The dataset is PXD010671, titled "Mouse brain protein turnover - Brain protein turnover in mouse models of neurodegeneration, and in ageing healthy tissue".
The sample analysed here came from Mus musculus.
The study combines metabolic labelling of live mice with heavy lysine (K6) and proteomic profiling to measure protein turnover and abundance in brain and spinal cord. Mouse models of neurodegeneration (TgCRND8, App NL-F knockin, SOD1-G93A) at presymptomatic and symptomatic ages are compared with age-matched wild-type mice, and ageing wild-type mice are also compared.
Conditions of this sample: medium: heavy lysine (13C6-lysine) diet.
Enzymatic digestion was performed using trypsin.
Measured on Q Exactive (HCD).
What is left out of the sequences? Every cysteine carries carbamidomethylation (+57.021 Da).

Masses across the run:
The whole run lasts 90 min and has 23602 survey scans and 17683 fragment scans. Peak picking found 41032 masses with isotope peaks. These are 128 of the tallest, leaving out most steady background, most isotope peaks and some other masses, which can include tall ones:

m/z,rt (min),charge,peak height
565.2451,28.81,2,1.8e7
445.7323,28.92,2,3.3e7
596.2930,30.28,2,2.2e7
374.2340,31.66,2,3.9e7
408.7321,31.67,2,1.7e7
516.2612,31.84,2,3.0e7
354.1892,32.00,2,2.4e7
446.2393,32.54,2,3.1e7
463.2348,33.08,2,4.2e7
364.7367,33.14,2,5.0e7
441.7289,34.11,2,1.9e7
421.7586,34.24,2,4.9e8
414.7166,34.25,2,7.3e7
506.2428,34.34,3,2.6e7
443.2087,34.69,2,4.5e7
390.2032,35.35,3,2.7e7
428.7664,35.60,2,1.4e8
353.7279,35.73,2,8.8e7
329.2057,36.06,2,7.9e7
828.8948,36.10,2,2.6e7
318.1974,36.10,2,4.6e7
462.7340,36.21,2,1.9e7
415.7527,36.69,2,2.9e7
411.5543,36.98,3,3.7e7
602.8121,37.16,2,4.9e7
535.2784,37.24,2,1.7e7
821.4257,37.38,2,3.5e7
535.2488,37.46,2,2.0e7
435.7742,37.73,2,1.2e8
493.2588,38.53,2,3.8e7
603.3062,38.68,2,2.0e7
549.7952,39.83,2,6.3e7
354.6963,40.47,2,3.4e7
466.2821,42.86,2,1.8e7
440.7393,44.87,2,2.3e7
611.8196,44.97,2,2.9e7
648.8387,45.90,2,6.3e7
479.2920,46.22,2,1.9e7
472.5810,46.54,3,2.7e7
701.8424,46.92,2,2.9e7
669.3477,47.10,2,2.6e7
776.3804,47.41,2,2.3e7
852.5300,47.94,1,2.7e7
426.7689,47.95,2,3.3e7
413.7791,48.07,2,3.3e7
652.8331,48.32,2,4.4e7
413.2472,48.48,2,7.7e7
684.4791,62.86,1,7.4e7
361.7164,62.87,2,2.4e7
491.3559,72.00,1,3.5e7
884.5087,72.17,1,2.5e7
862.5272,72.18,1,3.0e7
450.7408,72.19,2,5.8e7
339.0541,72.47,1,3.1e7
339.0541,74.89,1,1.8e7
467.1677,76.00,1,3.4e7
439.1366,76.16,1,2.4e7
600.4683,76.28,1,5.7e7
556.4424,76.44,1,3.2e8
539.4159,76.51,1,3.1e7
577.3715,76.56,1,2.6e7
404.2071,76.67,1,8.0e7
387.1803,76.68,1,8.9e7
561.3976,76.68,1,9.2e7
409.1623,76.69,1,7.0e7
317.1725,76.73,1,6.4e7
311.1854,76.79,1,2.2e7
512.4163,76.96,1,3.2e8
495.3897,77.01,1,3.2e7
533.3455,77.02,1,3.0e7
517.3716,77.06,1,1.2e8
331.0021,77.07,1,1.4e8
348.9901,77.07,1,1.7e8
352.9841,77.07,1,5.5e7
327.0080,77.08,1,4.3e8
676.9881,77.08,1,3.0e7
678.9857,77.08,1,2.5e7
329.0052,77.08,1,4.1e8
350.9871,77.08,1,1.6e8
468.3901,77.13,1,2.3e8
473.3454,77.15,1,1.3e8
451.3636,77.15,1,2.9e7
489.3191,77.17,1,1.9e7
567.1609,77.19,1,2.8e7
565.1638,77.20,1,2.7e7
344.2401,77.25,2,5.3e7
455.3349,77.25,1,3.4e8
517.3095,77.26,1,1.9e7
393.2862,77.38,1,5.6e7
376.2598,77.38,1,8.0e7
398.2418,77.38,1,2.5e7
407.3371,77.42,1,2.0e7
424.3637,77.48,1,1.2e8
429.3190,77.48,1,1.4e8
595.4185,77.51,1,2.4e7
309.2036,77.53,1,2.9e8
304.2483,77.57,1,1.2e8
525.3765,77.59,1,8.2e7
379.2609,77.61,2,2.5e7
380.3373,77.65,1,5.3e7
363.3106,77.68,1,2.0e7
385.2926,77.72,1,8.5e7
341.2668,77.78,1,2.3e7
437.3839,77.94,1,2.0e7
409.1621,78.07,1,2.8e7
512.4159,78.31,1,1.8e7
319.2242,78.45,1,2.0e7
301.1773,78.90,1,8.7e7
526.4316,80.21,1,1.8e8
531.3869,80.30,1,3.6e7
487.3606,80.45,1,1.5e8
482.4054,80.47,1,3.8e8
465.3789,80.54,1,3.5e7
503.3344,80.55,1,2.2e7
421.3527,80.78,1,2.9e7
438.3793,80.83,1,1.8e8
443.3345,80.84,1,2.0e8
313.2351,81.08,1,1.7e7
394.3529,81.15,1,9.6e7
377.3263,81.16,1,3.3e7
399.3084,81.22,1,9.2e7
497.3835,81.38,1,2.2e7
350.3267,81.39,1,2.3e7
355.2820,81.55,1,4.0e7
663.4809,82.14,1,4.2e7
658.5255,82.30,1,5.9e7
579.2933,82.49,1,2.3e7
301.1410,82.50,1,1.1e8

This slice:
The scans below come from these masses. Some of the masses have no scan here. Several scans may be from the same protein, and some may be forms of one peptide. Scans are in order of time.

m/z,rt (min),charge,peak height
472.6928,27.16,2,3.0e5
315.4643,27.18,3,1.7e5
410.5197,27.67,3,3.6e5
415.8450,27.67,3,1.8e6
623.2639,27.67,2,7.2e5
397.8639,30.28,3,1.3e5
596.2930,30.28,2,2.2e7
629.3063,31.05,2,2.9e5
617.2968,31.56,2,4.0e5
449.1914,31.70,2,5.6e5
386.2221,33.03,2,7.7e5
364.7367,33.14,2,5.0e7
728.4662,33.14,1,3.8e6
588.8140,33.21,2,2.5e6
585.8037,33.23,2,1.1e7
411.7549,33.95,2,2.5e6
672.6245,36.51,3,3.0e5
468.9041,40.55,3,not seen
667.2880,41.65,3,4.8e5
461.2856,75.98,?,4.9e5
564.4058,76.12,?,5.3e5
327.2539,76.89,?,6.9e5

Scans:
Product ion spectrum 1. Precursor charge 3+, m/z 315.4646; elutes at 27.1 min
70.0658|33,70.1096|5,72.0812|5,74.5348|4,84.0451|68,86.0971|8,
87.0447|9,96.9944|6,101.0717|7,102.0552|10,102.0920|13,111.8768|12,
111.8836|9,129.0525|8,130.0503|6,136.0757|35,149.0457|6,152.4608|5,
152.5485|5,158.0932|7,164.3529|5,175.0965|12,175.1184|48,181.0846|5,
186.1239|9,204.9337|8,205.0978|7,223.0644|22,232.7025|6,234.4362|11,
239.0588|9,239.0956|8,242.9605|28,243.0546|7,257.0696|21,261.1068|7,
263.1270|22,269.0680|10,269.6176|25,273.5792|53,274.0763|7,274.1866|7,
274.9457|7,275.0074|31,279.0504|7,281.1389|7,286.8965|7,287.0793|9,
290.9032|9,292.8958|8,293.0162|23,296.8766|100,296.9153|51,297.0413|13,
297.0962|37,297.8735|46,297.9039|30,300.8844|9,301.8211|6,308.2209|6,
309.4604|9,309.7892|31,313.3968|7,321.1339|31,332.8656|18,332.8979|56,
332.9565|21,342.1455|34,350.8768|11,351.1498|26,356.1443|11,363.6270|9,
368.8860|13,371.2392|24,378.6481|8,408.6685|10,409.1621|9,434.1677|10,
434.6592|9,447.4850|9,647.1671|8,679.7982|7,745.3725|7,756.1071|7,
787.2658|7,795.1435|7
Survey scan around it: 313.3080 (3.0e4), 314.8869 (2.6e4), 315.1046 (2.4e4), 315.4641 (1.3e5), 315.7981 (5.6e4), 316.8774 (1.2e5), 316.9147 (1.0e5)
Proposed peptide: QDYEPVR plus a calcium ion in place of two protons (+37.947 Da), site not determined - 90%
Protein: Plasma membrane calcium-transporting ATPase 2 (Atp2b2, Q9R0K7)
Fragment annotation: 70.0658 -> imm(P), 72.0812 -> imm(V), 84.0451 -> imm(Q-17), 101.0717 -> a1, 136.0757 -> imm(Y), 158.0932 -> y1-17, 175.1184 -> y1, 186.1239 -> y3^2, 234.4362 -> y5^3, 261.1068 -> y4-17^2, 269.6176 -> y4^2, 274.1866 -> y2, 309.4604 -> prec-18^3, 309.7892 -> prec-17^3, 342.1455 -> y5-18^2, 351.1498 -> y5^2, 371.2392 -> y3

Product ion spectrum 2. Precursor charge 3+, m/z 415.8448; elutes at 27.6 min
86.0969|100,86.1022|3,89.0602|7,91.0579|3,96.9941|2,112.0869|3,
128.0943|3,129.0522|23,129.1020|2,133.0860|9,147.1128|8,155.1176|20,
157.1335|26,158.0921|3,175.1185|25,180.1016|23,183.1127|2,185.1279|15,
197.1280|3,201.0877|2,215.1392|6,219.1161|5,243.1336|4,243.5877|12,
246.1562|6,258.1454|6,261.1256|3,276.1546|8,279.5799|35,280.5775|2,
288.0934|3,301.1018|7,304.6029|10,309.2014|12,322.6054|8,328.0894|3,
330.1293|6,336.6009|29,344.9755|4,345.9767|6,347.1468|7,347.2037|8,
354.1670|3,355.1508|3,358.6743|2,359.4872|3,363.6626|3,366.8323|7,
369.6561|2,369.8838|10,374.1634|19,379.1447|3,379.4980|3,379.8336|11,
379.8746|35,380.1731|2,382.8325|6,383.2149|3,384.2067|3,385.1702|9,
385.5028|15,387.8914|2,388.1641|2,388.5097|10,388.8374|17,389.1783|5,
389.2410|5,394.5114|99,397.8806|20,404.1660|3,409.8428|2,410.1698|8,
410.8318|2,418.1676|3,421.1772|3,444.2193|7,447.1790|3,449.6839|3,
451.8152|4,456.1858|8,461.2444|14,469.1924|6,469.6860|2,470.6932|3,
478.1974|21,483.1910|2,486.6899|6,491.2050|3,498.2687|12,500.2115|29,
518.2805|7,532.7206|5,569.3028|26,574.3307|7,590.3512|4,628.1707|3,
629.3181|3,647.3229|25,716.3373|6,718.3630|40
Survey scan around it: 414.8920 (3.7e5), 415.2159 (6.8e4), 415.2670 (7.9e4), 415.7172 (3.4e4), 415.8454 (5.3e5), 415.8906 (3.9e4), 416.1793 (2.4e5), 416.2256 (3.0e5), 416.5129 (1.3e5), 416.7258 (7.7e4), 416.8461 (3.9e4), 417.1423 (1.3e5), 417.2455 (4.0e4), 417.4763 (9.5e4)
Proposed peptide: M(+15.99)VTGDNINTAR plus a calcium ion in place of two protons (+37.947 Da), site not determined - 75% or another sequence or form - 25%
Protein: Plasma membrane calcium-transporting ATPase 2 (Atp2b2, Q9R0K7) (or a close relative), if the peptide is right
Fragment annotation: 86.0969 -> imm(L/I), 112.0869 -> imm(R-17), 158.0921 -> y1-17, 175.1185 -> y1, 183.1127 -> b2-64, 219.1161 -> a2, 246.1562 -> y2, 258.1454 -> int VTG, 347.2037 -> y3, 366.8323 -> y10^3, 394.5114 -> prec-64^3, 409.8428 -> prec-18^3, 410.1698 -> prec-17^3, 421.1772 -> y7^2, 444.2193 -> y4-17, 449.6839 -> y8^2, 461.2444 -> y4, 491.2050 -> y9-18^2, 500.2115 -> y9^2, 574.3307 -> y5

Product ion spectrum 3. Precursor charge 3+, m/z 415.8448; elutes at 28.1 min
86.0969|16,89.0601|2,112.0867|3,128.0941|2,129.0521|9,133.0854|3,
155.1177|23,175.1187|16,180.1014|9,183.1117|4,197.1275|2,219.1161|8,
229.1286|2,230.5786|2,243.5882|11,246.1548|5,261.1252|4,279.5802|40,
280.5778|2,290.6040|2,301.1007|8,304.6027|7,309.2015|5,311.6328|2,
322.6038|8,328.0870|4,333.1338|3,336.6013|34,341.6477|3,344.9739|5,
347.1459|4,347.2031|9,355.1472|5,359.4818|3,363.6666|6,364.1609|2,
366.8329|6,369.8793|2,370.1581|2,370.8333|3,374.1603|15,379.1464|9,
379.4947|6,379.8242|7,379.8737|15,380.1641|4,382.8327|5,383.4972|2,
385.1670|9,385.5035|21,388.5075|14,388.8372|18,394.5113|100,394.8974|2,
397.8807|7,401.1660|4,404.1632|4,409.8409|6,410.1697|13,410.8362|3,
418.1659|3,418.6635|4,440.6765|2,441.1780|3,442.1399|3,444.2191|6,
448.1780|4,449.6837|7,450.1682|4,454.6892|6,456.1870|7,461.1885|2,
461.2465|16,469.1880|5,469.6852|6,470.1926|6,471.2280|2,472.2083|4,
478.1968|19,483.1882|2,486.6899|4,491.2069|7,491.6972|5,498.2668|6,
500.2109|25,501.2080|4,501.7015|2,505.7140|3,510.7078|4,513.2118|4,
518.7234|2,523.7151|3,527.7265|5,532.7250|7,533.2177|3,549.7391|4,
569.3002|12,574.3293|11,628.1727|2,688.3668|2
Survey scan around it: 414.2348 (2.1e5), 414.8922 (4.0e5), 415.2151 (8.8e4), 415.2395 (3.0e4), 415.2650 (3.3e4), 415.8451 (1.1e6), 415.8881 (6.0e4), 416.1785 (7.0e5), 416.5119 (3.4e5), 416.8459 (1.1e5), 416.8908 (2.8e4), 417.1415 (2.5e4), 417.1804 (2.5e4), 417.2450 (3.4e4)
Proposed peptide: M(+15.99)VTGDNINTAR and a calcium ion in place of two protons (+37.947 Da), position not fixed by the fragments - 90%
Protein: Plasma membrane calcium-transporting ATPase 2 (Atp2b2, Q9R0K7) (or a close relative)
Fragment annotation: 86.0969 -> imm(L/I), 112.0867 -> imm(R-17), 175.1187 -> y1, 183.1117 -> b2-64, 219.1161 -> a2, 229.1286 -> y2-17, 246.1548 -> y2, 347.2031 -> y3, 366.8329 -> y10^3, 394.5113 -> prec-64^3, 409.8409 -> prec-18^3, 410.1697 -> prec-17^3, 440.6765 -> y8-18^2, 441.1780 -> y8-17^2, 444.2191 -> y4-17, 449.6837 -> y8^2, 461.2465 -> y4, 491.2069 -> y9-18^2, 491.6972 -> y9-17^2, 500.2109 -> y9^2, 549.7391 -> y10^2, 574.3293 -> y5, 688.3668 -> y6

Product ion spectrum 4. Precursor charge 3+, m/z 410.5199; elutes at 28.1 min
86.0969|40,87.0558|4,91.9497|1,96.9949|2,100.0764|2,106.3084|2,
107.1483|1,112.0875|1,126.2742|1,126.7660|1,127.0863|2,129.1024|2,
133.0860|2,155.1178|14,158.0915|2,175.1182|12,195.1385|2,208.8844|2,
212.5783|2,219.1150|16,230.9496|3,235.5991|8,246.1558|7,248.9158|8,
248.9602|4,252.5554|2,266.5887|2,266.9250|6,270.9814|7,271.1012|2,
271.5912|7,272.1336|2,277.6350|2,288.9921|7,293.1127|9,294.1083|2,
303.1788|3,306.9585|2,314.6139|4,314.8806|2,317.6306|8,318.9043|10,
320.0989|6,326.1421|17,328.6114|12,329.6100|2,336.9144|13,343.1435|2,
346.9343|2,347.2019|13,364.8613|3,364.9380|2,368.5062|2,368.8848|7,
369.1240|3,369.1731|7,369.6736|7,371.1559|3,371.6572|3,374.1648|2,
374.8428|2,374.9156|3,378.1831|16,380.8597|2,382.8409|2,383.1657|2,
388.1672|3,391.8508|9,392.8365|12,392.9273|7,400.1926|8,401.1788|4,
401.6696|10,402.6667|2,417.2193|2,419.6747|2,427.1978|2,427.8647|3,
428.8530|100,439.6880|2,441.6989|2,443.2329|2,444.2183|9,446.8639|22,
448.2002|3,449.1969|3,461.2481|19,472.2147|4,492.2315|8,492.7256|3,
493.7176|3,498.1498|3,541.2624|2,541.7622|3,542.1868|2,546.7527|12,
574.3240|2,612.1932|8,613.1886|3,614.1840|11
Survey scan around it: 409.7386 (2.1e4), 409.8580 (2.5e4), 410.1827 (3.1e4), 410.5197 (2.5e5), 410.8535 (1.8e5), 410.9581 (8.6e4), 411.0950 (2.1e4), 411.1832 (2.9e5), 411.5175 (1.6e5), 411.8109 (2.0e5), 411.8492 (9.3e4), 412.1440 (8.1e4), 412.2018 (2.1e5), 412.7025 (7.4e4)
Relative to scan 3, this peptide measures about 15.97 Da lighter. Recurring here: scan 3's y1, y2, y3, y4 and y5. Shifted by that mass, divided by the ion's charge: scan 3's y8^2 to 441.6989, y9^2 to 492.2315, y10^2 to 541.7622.
Proposed peptide: M(+15.99)VTGDNINTAR, carrying a sodium ion in place of a proton (+21.982 Da) at an undetermined site - 90%
Protein: Plasma membrane calcium-transporting ATPase 2 (Atp2b2, Q9R0K7) (or a close relative)
Fragment annotation: 86.0969 -> imm(L/I), 87.0558 -> imm(N), 112.0875 -> imm(R-17), 158.0915 -> y1-17, 175.1182 -> y1, 219.1150 -> a2, 246.1558 -> y2, 347.2019 -> y3, 441.6989 -> y8^2, 443.2329 -> y4-18, 444.2183 -> y4-17, 461.2481 -> y4, 492.2315 -> y9^2, 541.7622 -> y10^2, 542.1868 -> b5, 574.3240 -> y5

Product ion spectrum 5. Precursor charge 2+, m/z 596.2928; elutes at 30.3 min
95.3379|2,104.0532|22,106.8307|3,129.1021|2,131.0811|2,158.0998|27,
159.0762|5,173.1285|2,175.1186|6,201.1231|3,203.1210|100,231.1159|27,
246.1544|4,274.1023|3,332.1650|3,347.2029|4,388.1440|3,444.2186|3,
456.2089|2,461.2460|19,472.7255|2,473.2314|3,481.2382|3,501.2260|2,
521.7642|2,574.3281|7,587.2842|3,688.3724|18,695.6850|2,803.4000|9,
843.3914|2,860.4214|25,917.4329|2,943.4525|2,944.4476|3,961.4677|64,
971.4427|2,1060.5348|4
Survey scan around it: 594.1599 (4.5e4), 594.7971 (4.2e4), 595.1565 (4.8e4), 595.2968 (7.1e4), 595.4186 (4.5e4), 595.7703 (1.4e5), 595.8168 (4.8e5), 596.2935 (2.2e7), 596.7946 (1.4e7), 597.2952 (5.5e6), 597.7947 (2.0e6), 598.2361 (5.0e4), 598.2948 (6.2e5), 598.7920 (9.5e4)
Relative to scan 4, the neutral mass is about 37.97 Da lighter. The peaks in common include that scan's y1, y2, y3, y4 and y5.
Proposed peptide: MVTGDNINTAR - 99%
Protein: Plasma membrane calcium-transporting ATPase 2 (Atp2b2, Q9R0K7) (or a close relative)
Fragment annotation: 104.0532 -> imm(M), 131.0811 -> int TG-28, 159.0762 -> int TG, 173.1285 -> int VT-28, 175.1186 -> y1, 201.1231 -> int VT, 203.1210 -> a2, 231.1159 -> b2, 246.1544 -> y2, 274.1023 -> int TGD, 332.1650 -> b3, 347.2029 -> y3, 388.1440 -> int TGDN, 444.2186 -> y4-17, 461.2460 -> y4, 472.7255 -> y9-17^2, 473.2314 -> y9-17^2+i, 481.2382 -> y9^2, 521.7642 -> y10-18^2, 574.3281 -> y5, 587.2842 -> prec-18^2, 688.3724 -> y6, 803.4000 -> y7, 843.3914 -> y8-17, 860.4214 -> y8, 943.4525 -> y9-18, 944.4476 -> y9-17, 961.4677 -> y9, 1060.5348 -> y10

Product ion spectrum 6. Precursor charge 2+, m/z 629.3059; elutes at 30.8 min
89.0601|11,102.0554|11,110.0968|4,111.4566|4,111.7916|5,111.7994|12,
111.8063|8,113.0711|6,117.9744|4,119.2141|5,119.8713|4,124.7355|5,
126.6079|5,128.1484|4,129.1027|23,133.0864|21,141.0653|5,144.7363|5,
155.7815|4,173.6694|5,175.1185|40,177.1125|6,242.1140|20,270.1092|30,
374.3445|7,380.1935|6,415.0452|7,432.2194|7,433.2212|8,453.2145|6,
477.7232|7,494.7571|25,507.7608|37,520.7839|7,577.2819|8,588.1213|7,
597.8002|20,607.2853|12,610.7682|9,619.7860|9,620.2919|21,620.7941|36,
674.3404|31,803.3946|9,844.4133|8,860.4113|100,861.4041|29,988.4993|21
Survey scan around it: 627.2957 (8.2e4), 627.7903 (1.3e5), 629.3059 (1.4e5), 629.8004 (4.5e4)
Proposed peptide: (+26.02)-NEKGEIEQER - 85% or another sequence or form - 15%
Protein: Plasma membrane calcium-transporting ATPase 2 (Atp2b2, Q9R0K7) (or a close relative)
Fragment annotation: 102.0554 -> imm(E), 113.0711 -> a1, 141.0653 -> b1, 175.1185 -> y1, 242.1140 -> a2, 270.1092 -> b2, 380.1935 -> b3-18, 432.2194 -> y3, 477.7232 -> b8^2, 494.7571 -> y8^2, 620.2919 -> prec-18^2, 620.7941 -> prec-17^2, 674.3404 -> y5, 803.3946 -> y6, 860.4113 -> y7, 988.4993 -> y8

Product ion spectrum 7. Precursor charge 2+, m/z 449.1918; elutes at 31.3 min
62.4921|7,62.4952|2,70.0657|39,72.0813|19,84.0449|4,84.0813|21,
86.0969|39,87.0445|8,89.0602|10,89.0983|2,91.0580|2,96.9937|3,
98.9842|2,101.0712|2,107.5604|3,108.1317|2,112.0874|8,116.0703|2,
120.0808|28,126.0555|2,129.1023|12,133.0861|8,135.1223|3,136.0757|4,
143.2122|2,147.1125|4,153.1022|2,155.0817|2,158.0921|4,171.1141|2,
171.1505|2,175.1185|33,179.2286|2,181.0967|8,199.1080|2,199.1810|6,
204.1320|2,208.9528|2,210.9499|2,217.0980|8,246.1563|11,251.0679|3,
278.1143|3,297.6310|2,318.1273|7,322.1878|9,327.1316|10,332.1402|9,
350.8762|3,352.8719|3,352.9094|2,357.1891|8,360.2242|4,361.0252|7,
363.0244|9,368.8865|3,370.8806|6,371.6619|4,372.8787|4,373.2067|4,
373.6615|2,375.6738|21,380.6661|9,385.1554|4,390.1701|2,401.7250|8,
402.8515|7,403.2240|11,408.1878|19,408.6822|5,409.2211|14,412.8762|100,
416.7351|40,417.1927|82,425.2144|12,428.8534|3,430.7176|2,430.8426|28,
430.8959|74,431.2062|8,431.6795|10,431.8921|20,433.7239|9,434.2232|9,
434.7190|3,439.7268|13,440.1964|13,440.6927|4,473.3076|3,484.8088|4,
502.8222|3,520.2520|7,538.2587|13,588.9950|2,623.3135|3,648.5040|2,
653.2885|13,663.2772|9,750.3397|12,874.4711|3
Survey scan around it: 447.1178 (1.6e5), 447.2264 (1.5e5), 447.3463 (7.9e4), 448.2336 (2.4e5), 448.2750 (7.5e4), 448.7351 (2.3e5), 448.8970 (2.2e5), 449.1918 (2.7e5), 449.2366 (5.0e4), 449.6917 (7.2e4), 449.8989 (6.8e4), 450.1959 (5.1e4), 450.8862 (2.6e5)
Proposed peptide: M(+15.99)PDESFR - 99%
Protein: Plasma membrane calcium-transporting ATPase 2 (Atp2b2, Q9R0K7)
Fragment annotation: 70.0657 -> imm(P), 84.0449 -> imm(E-18), 112.0874 -> imm(R-17), 120.0808 -> imm(F), 158.0921 -> y1-17, 175.1185 -> y1, 181.0967 -> b2-64, 217.0980 -> a2, 322.1878 -> y2, 375.6738 -> y6^2, 409.2211 -> y3, 417.1927 -> prec-64^2, 520.2520 -> y4-18, 538.2587 -> y4, 653.2885 -> y5, 750.3397 -> y6

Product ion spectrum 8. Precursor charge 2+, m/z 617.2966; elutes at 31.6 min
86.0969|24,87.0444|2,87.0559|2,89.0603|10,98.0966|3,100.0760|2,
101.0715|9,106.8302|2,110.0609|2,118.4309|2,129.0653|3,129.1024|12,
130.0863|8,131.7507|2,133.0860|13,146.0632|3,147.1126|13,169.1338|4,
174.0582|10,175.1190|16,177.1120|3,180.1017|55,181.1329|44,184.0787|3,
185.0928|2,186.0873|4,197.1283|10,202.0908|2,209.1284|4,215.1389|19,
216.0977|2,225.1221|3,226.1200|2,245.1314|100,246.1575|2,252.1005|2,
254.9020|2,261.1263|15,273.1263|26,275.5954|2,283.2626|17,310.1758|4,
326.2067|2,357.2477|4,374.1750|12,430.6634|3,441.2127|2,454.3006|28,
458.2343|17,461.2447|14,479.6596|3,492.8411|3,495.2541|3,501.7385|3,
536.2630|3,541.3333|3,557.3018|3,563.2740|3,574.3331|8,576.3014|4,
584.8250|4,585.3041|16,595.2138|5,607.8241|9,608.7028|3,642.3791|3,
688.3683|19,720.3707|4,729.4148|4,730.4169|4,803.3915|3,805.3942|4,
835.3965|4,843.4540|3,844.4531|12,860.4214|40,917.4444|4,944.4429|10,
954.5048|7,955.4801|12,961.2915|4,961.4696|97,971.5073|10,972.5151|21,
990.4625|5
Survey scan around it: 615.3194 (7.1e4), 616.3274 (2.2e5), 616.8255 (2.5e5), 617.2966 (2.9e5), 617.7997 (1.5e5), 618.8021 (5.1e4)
Compared with scan 5, this peptide measures about 42.01 Da heavier. The peaks in common include scan 5's y1, y2, y4, y5, y6, y7, y8 and y9. Shifted by that mass: scan 5's b2 to 273.1263, b3 to 374.1750.
Proposed peptide: (+42.01)-MVTGDNINTAR - 85% or another sequence or form - 15%
Protein: Plasma membrane calcium-transporting ATPase 2 (Atp2b2, Q9R0K7) (or a close relative)
Fragment annotation: 86.0969 -> imm(L/I), 87.0559 -> imm(N), 146.0632 -> a1, 174.0582 -> b1, 175.1190 -> y1, 216.0977 -> int NT, 245.1314 -> a2, 246.1575 -> y2, 273.1263 -> b2, 374.1750 -> b3, 461.2447 -> y4, 557.3018 -> y5-17, 574.3331 -> y5, 688.3683 -> y6, 803.3915 -> y7, 860.4214 -> y8, 944.4429 -> y9-17, 961.4696 -> y9

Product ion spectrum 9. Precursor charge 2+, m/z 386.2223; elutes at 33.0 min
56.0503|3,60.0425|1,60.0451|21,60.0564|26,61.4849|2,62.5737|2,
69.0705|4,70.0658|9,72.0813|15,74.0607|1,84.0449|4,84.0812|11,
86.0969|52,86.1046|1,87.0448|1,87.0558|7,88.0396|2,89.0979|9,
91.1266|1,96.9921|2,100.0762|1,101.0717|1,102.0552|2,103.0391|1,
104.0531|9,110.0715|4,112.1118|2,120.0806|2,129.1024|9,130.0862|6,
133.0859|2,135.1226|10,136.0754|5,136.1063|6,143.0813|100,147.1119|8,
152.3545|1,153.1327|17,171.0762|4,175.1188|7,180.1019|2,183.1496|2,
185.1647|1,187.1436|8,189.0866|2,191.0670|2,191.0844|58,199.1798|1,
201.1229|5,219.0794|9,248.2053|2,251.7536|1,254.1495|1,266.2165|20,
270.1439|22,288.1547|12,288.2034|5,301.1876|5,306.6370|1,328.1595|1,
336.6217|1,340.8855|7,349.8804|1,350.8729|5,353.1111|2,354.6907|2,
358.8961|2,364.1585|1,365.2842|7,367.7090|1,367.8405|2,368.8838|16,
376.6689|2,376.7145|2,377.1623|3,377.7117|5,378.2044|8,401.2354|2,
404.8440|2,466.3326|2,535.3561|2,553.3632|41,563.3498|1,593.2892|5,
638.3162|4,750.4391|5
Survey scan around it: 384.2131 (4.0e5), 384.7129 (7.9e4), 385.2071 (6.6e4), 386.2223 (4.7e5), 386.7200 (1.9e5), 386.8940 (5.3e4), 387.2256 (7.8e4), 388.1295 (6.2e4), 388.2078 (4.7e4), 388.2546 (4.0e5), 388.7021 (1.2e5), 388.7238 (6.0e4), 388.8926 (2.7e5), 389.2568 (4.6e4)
Proposed peptide: SMSTVIK(+6.02) - 50% or SMSTVLK(+6.02) - 50%
Protein: Plasma membrane calcium-transporting ATPase 2 (Atp2b2, Q9R0K7) (or a close relative)
Fragment annotation (best match): 60.0451 -> a1, 72.0813 -> imm(V), 74.0607 -> imm(T), 86.0969 -> imm(L/I), 104.0531 -> imm(M), 135.1226 -> y1-18, 136.1063 -> y1-17, 153.1327 -> y1, 191.0844 -> a2, 219.0794 -> b2, 248.2053 -> y2-18, 266.2165 -> y2, 270.1439 -> int STV-18, 288.1547 -> int STV, 365.2842 -> y3, 377.7117 -> prec-17^2, 466.3326 -> y4, 535.3561 -> y5-18, 553.3632 -> y5

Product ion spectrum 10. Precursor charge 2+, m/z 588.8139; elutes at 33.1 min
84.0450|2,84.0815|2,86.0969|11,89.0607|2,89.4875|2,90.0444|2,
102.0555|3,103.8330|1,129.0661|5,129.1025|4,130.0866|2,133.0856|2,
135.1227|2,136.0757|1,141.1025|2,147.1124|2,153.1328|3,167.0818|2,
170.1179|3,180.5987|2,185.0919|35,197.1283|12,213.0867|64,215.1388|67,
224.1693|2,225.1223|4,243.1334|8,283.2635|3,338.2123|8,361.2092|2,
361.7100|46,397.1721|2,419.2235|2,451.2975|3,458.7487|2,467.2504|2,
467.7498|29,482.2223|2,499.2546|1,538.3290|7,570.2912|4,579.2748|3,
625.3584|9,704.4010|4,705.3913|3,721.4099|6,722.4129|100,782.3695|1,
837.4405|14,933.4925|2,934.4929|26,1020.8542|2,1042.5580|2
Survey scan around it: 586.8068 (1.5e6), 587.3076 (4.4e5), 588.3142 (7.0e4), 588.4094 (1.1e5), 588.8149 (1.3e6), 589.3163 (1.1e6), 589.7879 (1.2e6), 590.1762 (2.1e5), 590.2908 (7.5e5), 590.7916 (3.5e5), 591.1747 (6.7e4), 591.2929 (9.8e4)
Proposed peptide: EIPDPSSINAK(+6.02) - 99%
Protein: Plasma membrane calcium-transporting ATPase 2 (Atp2b2, Q9R0K7)
Fragment annotation: 84.0450 -> imm(E-18), 86.0969 -> imm(L/I), 102.0555 -> a1, 135.1227 -> y1-18, 153.1328 -> y1, 167.0818 -> int PS-18, 185.0919 -> int PS, 213.0867 -> int PD, 215.1388 -> a2, 224.1693 -> y2, 225.1223 -> b2-18, 243.1334 -> b2, 338.2123 -> y3, 361.7100 -> y7^2, 397.1721 -> int PDPS, 419.2235 -> y8^2, 451.2975 -> y4, 458.7487 -> y9-18^2, 467.7498 -> y9^2, 538.3290 -> y5, 570.2912 -> int PSSINA, 625.3584 -> y6, 704.4010 -> y7-18, 705.3913 -> y7-17, 722.4129 -> y7, 837.4405 -> y8, 934.4929 -> y9

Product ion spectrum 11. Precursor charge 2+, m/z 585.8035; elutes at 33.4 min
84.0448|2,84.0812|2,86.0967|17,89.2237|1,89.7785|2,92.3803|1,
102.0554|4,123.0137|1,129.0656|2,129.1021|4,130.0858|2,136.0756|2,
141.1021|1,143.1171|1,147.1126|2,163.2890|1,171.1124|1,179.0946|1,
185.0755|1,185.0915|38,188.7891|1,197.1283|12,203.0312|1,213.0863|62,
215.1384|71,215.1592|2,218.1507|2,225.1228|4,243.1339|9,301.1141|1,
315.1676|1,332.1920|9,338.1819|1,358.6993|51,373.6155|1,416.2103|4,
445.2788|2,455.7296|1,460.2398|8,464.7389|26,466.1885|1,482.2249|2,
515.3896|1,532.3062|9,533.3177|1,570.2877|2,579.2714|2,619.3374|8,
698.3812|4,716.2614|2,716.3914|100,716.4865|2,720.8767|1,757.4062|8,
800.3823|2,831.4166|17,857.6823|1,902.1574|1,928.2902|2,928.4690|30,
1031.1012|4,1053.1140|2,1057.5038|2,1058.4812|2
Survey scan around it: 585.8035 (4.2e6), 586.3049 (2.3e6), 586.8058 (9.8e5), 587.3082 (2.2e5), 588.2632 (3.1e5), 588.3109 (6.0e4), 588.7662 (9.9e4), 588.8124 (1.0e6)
Against scan 10, the neutral mass is about 6.02 Da lighter. Recurring here: scan 10's b2. Shifted by that mass: that scan's y1 to 147.1126, y2 to 218.1507, y3 to 332.1920, y4 to 445.2788, y5 to 532.3062.
Proposed peptide: EIPDPSSINAK - 99%
Protein: Plasma membrane calcium-transporting ATPase 2 (Atp2b2, Q9R0K7)
Fragment annotation: 84.0448 -> imm(E-18), 84.0812 -> imm(K-17), 86.0967 -> imm(L/I), 102.0554 -> a1, 129.1021 -> y1-18, 130.0858 -> y1-17, 147.1126 -> y1, 185.0915 -> int PS, 213.0863 -> int PD, 215.1384 -> a2, 218.1507 -> y2, 225.1228 -> b2-18, 243.1339 -> b2, 315.1676 -> y3-17, 332.1920 -> y3, 358.6993 -> y7^2, 416.2103 -> y8^2, 445.2788 -> y4, 455.7296 -> y9-18^2, 464.7389 -> y9^2, 532.3062 -> y5, 570.2877 -> int PSSINA, 619.3374 -> y6, 698.3812 -> y7-18, 716.3914 -> y7, 831.4166 -> y8, 928.4690 -> y9

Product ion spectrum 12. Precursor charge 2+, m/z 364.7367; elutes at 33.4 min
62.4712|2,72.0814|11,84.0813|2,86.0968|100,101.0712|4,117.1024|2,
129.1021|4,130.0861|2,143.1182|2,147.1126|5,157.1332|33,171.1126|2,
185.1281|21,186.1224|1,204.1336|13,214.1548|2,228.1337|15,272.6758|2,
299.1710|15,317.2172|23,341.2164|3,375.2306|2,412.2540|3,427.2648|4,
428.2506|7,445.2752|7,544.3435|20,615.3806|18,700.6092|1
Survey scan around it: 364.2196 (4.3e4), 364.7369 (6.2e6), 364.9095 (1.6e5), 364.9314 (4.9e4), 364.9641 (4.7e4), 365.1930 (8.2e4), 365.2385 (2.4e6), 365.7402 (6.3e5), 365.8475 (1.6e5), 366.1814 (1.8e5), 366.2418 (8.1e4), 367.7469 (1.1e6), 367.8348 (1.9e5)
Proposed peptide: LAVQIGK - 99%
Protein: Plasma membrane calcium-transporting ATPase 2 (Atp2b2, Q9R0K7) (or a close relative)
Fragment annotation: 72.0814 -> imm(V), 84.0813 -> imm(K-17), 86.0968 -> imm(L/I), 101.0712 -> imm(Q), 129.1021 -> y1-18, 130.0861 -> y1-17, 143.1182 -> int AV-28, 147.1126 -> y1, 157.1332 -> a2, 171.1126 -> int AV, 185.1281 -> b2, 186.1224 -> y2-18, 204.1336 -> y2, 228.1337 -> int VQ, 272.6758 -> y5^2, 299.1710 -> int AVQ, 317.2172 -> y3, 341.2164 -> int VQI, 412.2540 -> b4, 427.2648 -> y4-18, 428.2506 -> y4-17, 445.2752 -> y4, 544.3435 -> y5, 615.3806 -> y6

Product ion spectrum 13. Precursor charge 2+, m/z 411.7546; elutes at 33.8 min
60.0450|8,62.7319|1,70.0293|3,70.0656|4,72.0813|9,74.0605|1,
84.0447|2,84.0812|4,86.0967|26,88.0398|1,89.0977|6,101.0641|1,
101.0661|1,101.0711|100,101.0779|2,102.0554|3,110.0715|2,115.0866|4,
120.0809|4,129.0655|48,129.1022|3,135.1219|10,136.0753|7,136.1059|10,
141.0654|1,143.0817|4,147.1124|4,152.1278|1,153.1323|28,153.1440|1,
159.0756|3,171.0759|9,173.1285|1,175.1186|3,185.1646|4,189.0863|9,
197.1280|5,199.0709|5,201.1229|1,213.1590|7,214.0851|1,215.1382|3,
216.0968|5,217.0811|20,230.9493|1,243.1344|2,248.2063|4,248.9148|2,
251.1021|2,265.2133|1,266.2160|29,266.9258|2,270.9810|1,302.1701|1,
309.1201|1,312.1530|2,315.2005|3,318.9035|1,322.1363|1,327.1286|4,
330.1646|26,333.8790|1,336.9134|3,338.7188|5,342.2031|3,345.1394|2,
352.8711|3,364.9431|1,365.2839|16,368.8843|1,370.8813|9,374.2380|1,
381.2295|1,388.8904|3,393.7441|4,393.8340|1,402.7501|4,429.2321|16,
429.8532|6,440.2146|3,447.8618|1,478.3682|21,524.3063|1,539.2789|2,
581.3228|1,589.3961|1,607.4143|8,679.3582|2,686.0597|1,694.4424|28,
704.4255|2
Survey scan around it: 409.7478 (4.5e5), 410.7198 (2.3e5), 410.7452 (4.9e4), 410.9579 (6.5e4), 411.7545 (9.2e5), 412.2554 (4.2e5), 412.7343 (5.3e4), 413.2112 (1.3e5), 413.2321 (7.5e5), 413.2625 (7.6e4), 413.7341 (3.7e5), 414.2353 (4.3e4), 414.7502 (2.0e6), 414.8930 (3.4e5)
Proposed peptide: GASEIVLK(+6.02) - 99%
Protein: Plasma membrane calcium-transporting ATPase 2 (Atp2b2, Q9R0K7)
Fragment annotation: 60.0450 -> imm(S), 72.0813 -> imm(V), 84.0447 -> imm(E-18), 86.0967 -> imm(L/I), 101.0711 -> a2, 102.0554 -> imm(E), 129.0655 -> b2, 135.1219 -> y1-18, 136.1059 -> y1-17, 141.0654 -> int AS-18, 153.1323 -> y1, 159.0756 -> int AS, 185.1646 -> int IV-28, 189.0863 -> int SE-28, 199.0709 -> int SE-18, 213.1590 -> int IV, 215.1382 -> int EI-28, 216.0968 -> b3, 217.0811 -> int SE, 243.1344 -> int EI, 248.2063 -> y2-18, 266.2160 -> y2, 312.1530 -> int SEI-18, 327.1286 -> b4-18, 330.1646 -> int SEI, 338.7188 -> y6-18^2, 342.2031 -> int EIV, 345.1394 -> b4, 365.2839 -> y3, 374.2380 -> y7-18^2, 402.7501 -> prec-18^2, 429.2321 -> int SEIV, 440.2146 -> b5-18, 478.3682 -> y4, 539.2789 -> b6-18, 589.3961 -> y5-18, 607.4143 -> y5, 694.4424 -> y6

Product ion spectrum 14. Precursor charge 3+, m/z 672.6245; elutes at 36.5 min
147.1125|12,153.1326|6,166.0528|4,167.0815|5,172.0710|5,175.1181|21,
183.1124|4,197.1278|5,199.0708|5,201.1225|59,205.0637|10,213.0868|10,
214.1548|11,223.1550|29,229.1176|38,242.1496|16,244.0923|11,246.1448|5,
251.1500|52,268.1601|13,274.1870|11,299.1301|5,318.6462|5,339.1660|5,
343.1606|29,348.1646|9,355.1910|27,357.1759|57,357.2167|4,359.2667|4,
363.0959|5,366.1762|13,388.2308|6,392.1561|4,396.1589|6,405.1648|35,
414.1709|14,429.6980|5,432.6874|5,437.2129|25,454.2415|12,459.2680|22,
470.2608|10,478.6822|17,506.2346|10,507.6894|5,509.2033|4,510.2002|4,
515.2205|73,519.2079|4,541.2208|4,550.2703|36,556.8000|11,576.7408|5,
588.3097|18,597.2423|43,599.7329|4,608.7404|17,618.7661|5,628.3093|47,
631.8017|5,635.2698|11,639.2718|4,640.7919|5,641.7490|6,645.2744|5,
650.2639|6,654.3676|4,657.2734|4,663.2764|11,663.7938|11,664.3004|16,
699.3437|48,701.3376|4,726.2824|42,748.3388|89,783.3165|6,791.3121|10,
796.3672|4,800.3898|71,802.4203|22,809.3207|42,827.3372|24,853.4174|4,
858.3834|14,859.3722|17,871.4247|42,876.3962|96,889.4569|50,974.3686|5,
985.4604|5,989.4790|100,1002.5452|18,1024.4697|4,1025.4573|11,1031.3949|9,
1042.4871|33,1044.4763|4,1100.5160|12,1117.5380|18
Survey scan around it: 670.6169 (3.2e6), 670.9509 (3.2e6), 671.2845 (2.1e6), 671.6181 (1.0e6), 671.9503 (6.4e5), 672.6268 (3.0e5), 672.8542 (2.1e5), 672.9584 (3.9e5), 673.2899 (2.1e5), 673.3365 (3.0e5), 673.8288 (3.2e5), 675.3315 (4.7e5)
Proposed peptide: HLDACETM(+15.99)GNATAICSDK(+6.02) - 99%
Protein: Plasma membrane calcium-transporting ATPase 2 (Atp2b2, Q9R0K7) (or a close relative)
Fragment annotation: 153.1326 -> y1, 172.0710 -> int GN, 201.1225 -> int LD-28, 205.0637 -> int M(+15.99)G, 223.1550 -> a2, 229.1176 -> int LD, 251.1500 -> b2, 268.1601 -> y2, 299.1301 -> b5^2, 348.1646 -> b3-18, 355.1910 -> y3, 363.0959 -> int CSD, 366.1762 -> b3, 405.1648 -> b7-18^2, 414.1709 -> b7^2, 437.2129 -> b4, 478.6822 -> b8-18^2, 515.2205 -> y4, 597.2423 -> b5, 599.7329 -> b11-18^2, 608.7404 -> b11^2, 628.3093 -> y5, 650.2639 -> b12-18^2, 699.3437 -> y6, 726.2824 -> b6, 800.3898 -> y7, 809.3207 -> b7-18, 827.3372 -> b7, 853.4174 -> y8-18, 871.4247 -> y8, 974.3686 -> b8, 985.4604 -> y9, 1024.4697 -> y10-18, 1025.4573 -> y10-17, 1031.3949 -> b9, 1042.4871 -> y10

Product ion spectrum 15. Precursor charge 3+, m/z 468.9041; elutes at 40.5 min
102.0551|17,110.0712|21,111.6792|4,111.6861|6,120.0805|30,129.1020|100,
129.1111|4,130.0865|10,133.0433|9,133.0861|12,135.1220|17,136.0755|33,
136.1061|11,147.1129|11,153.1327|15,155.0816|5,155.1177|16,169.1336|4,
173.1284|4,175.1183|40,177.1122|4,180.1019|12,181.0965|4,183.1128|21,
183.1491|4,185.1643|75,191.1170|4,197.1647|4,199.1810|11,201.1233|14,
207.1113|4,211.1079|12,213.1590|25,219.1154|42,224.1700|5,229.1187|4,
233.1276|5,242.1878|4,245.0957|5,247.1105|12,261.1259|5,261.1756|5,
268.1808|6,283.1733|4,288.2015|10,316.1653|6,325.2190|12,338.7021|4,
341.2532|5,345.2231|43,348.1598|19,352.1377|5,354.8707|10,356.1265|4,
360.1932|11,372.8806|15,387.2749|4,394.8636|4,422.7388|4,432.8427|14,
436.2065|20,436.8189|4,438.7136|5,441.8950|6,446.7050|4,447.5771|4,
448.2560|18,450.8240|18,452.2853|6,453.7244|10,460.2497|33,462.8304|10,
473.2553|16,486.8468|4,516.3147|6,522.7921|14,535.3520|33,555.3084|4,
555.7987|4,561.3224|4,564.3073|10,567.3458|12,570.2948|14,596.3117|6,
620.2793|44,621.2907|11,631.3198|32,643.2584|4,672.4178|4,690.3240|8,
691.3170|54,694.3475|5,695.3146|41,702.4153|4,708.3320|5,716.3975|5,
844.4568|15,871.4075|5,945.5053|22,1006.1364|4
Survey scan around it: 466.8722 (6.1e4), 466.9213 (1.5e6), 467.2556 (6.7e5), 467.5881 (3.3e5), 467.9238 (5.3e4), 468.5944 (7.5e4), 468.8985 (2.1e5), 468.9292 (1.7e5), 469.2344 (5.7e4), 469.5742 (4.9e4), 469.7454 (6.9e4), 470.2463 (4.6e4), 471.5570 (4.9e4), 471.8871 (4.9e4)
Proposed peptide: KVIEPM(+15.99)ACDGLR - 99%
Protein: Plasma membrane calcium-transporting ATPase 2 (Atp2b2, Q9R0K7)
Fragment annotation: 102.0551 -> imm(E), 133.0433 -> imm(C(cam)), 175.1183 -> y1, 288.2015 -> y2, 341.2532 -> b3, 345.2231 -> y3, 452.2853 -> b4-18, 460.2497 -> y4, 567.3458 -> b5, 620.2793 -> y5, 691.3170 -> y6, 871.4075 -> y8-64

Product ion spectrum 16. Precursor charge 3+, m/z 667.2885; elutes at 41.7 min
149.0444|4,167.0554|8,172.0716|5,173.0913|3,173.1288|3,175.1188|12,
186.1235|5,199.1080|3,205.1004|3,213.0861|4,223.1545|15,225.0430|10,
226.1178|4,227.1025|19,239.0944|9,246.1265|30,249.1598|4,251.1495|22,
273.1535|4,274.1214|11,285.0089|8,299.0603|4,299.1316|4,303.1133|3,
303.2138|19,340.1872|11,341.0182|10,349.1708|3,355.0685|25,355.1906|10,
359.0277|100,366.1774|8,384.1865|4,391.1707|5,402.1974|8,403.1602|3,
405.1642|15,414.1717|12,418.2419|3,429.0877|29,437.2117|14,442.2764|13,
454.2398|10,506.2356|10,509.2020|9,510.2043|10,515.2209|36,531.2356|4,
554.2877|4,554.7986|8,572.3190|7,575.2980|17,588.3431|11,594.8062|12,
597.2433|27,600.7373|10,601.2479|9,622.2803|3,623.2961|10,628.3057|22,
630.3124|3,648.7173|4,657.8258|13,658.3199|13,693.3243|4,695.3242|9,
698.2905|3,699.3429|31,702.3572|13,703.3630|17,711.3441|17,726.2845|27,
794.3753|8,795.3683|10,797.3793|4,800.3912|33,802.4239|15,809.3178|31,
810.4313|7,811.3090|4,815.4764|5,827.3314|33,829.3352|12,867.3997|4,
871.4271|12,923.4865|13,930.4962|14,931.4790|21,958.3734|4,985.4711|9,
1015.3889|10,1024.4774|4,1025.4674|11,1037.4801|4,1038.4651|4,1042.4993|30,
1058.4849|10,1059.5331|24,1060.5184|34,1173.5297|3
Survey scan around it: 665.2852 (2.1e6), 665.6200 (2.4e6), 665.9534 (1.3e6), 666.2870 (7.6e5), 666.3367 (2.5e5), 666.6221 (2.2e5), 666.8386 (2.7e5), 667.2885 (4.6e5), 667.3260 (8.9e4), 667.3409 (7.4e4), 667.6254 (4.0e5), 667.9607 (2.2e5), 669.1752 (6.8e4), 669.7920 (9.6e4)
Relative to scan 14, the neutral mass is about 16.01 Da lighter. The peaks in common include scan 14's y3, y4, y5, y6, y7, y8, y9 and y10. Shifted by that mass, divided by the ion's charge: scan 14's b8 to 958.3734, b9 to 1015.3889, b11^2 to 600.7373.
Proposed peptide: HLDACETMGNATAICSDK(+6.02) - 99%
Protein: Plasma membrane calcium-transporting ATPase 2 (Atp2b2, Q9R0K7) (or a close relative)
Fragment annotation: 223.1545 -> a2, 251.1495 -> b2, 303.1133 -> int MGN, 355.1906 -> y3, 366.1774 -> b3, 405.1642 -> b7-18^2, 414.1717 -> b7^2, 437.2117 -> b4, 515.2209 -> y4, 597.2433 -> b5, 600.7373 -> b11^2, 628.3057 -> y5, 698.2905 -> a6, 699.3429 -> y6, 726.2845 -> b6, 800.3912 -> y7, 809.3178 -> b7-18, 827.3314 -> b7, 871.4271 -> y8, 958.3734 -> b8, 985.4711 -> y9, 1015.3889 -> b9, 1024.4774 -> y10-18, 1025.4674 -> y10-17, 1042.4993 -> y10, 1173.5297 -> y11

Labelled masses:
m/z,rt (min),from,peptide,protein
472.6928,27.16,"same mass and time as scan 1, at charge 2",QDYEPVR with a calcium ion in place of two protons (+37.947 Da); the site is not settled,Atp2b2
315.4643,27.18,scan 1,"QDYEPVR and a calcium ion in place of two protons (+37.947 Da), position not fixed by the fragments",Atp2b2
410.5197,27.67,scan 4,M(+15.99)VTGDNINTAR with a sodium ion in place of a proton (+21.982 Da); the site is not settled,Atp2b2 (or a close relative)
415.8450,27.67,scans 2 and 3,"M(+15.99)VTGDNINTAR plus a calcium ion in place of two protons (+37.947 Da), site not determined",Atp2b2 (or a close relative)
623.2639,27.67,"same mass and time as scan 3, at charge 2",M(+15.99)VTGDNINTAR with a calcium ion in place of two protons (+37.947 Da) (unlocalised),Atp2b2 (or a close relative)
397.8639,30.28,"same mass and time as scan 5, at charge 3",MVTGDNINTAR,Atp2b2 (or a close relative)
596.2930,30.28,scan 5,MVTGDNINTAR,Atp2b2 (or a close relative)
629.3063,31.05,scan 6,(+26.02)-NEKGEIEQER,Atp2b2 (or a close relative)
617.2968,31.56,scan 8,(+42.01)-MVTGDNINTAR,Atp2b2 (or a close relative)
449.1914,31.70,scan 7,M(+15.99)PDESFR,Atp2b2
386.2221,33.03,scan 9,SMSTVIK(+6.02) (I or L uncertain),Atp2b2 (or a close relative)
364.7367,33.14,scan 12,LAVQIGK,Atp2b2 (or a close relative)
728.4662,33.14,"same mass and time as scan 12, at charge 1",LAVQIGK,Atp2b2 (or a close relative)
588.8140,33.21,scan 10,EIPDPSSINAK(+6.02),Atp2b2
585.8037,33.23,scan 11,EIPDPSSINAK,Atp2b2
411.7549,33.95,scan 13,GASEIVLK(+6.02),Atp2b2
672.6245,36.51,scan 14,HLDACETM(+15.99)GNATAICSDK(+6.02),Atp2b2 (or a close relative)
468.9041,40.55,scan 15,KVIEPM(+15.99)ACDGLR,Atp2b2
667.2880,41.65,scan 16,HLDACETMGNATAICSDK(+6.02),Atp2b2 (or a close relative)
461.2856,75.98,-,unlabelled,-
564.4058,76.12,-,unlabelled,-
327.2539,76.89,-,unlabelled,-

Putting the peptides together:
- Scans 1, 3, 4, 5, 6, 7, 8, 9, 10, 11, 12, 13, 14, 15 and 16: 10 peptides of Plasma membrane calcium-transporting ATPase 2 (Atp2b2, Q9R0K7). These scans cover residues 348-354, 438-455, 478-488, 537-543, 563-576, 581-588, 614-625, 684-694 and 723-732 of its 1198 residues. 5 of the peptides could also come from a close relative. Scan 2 may belong here too.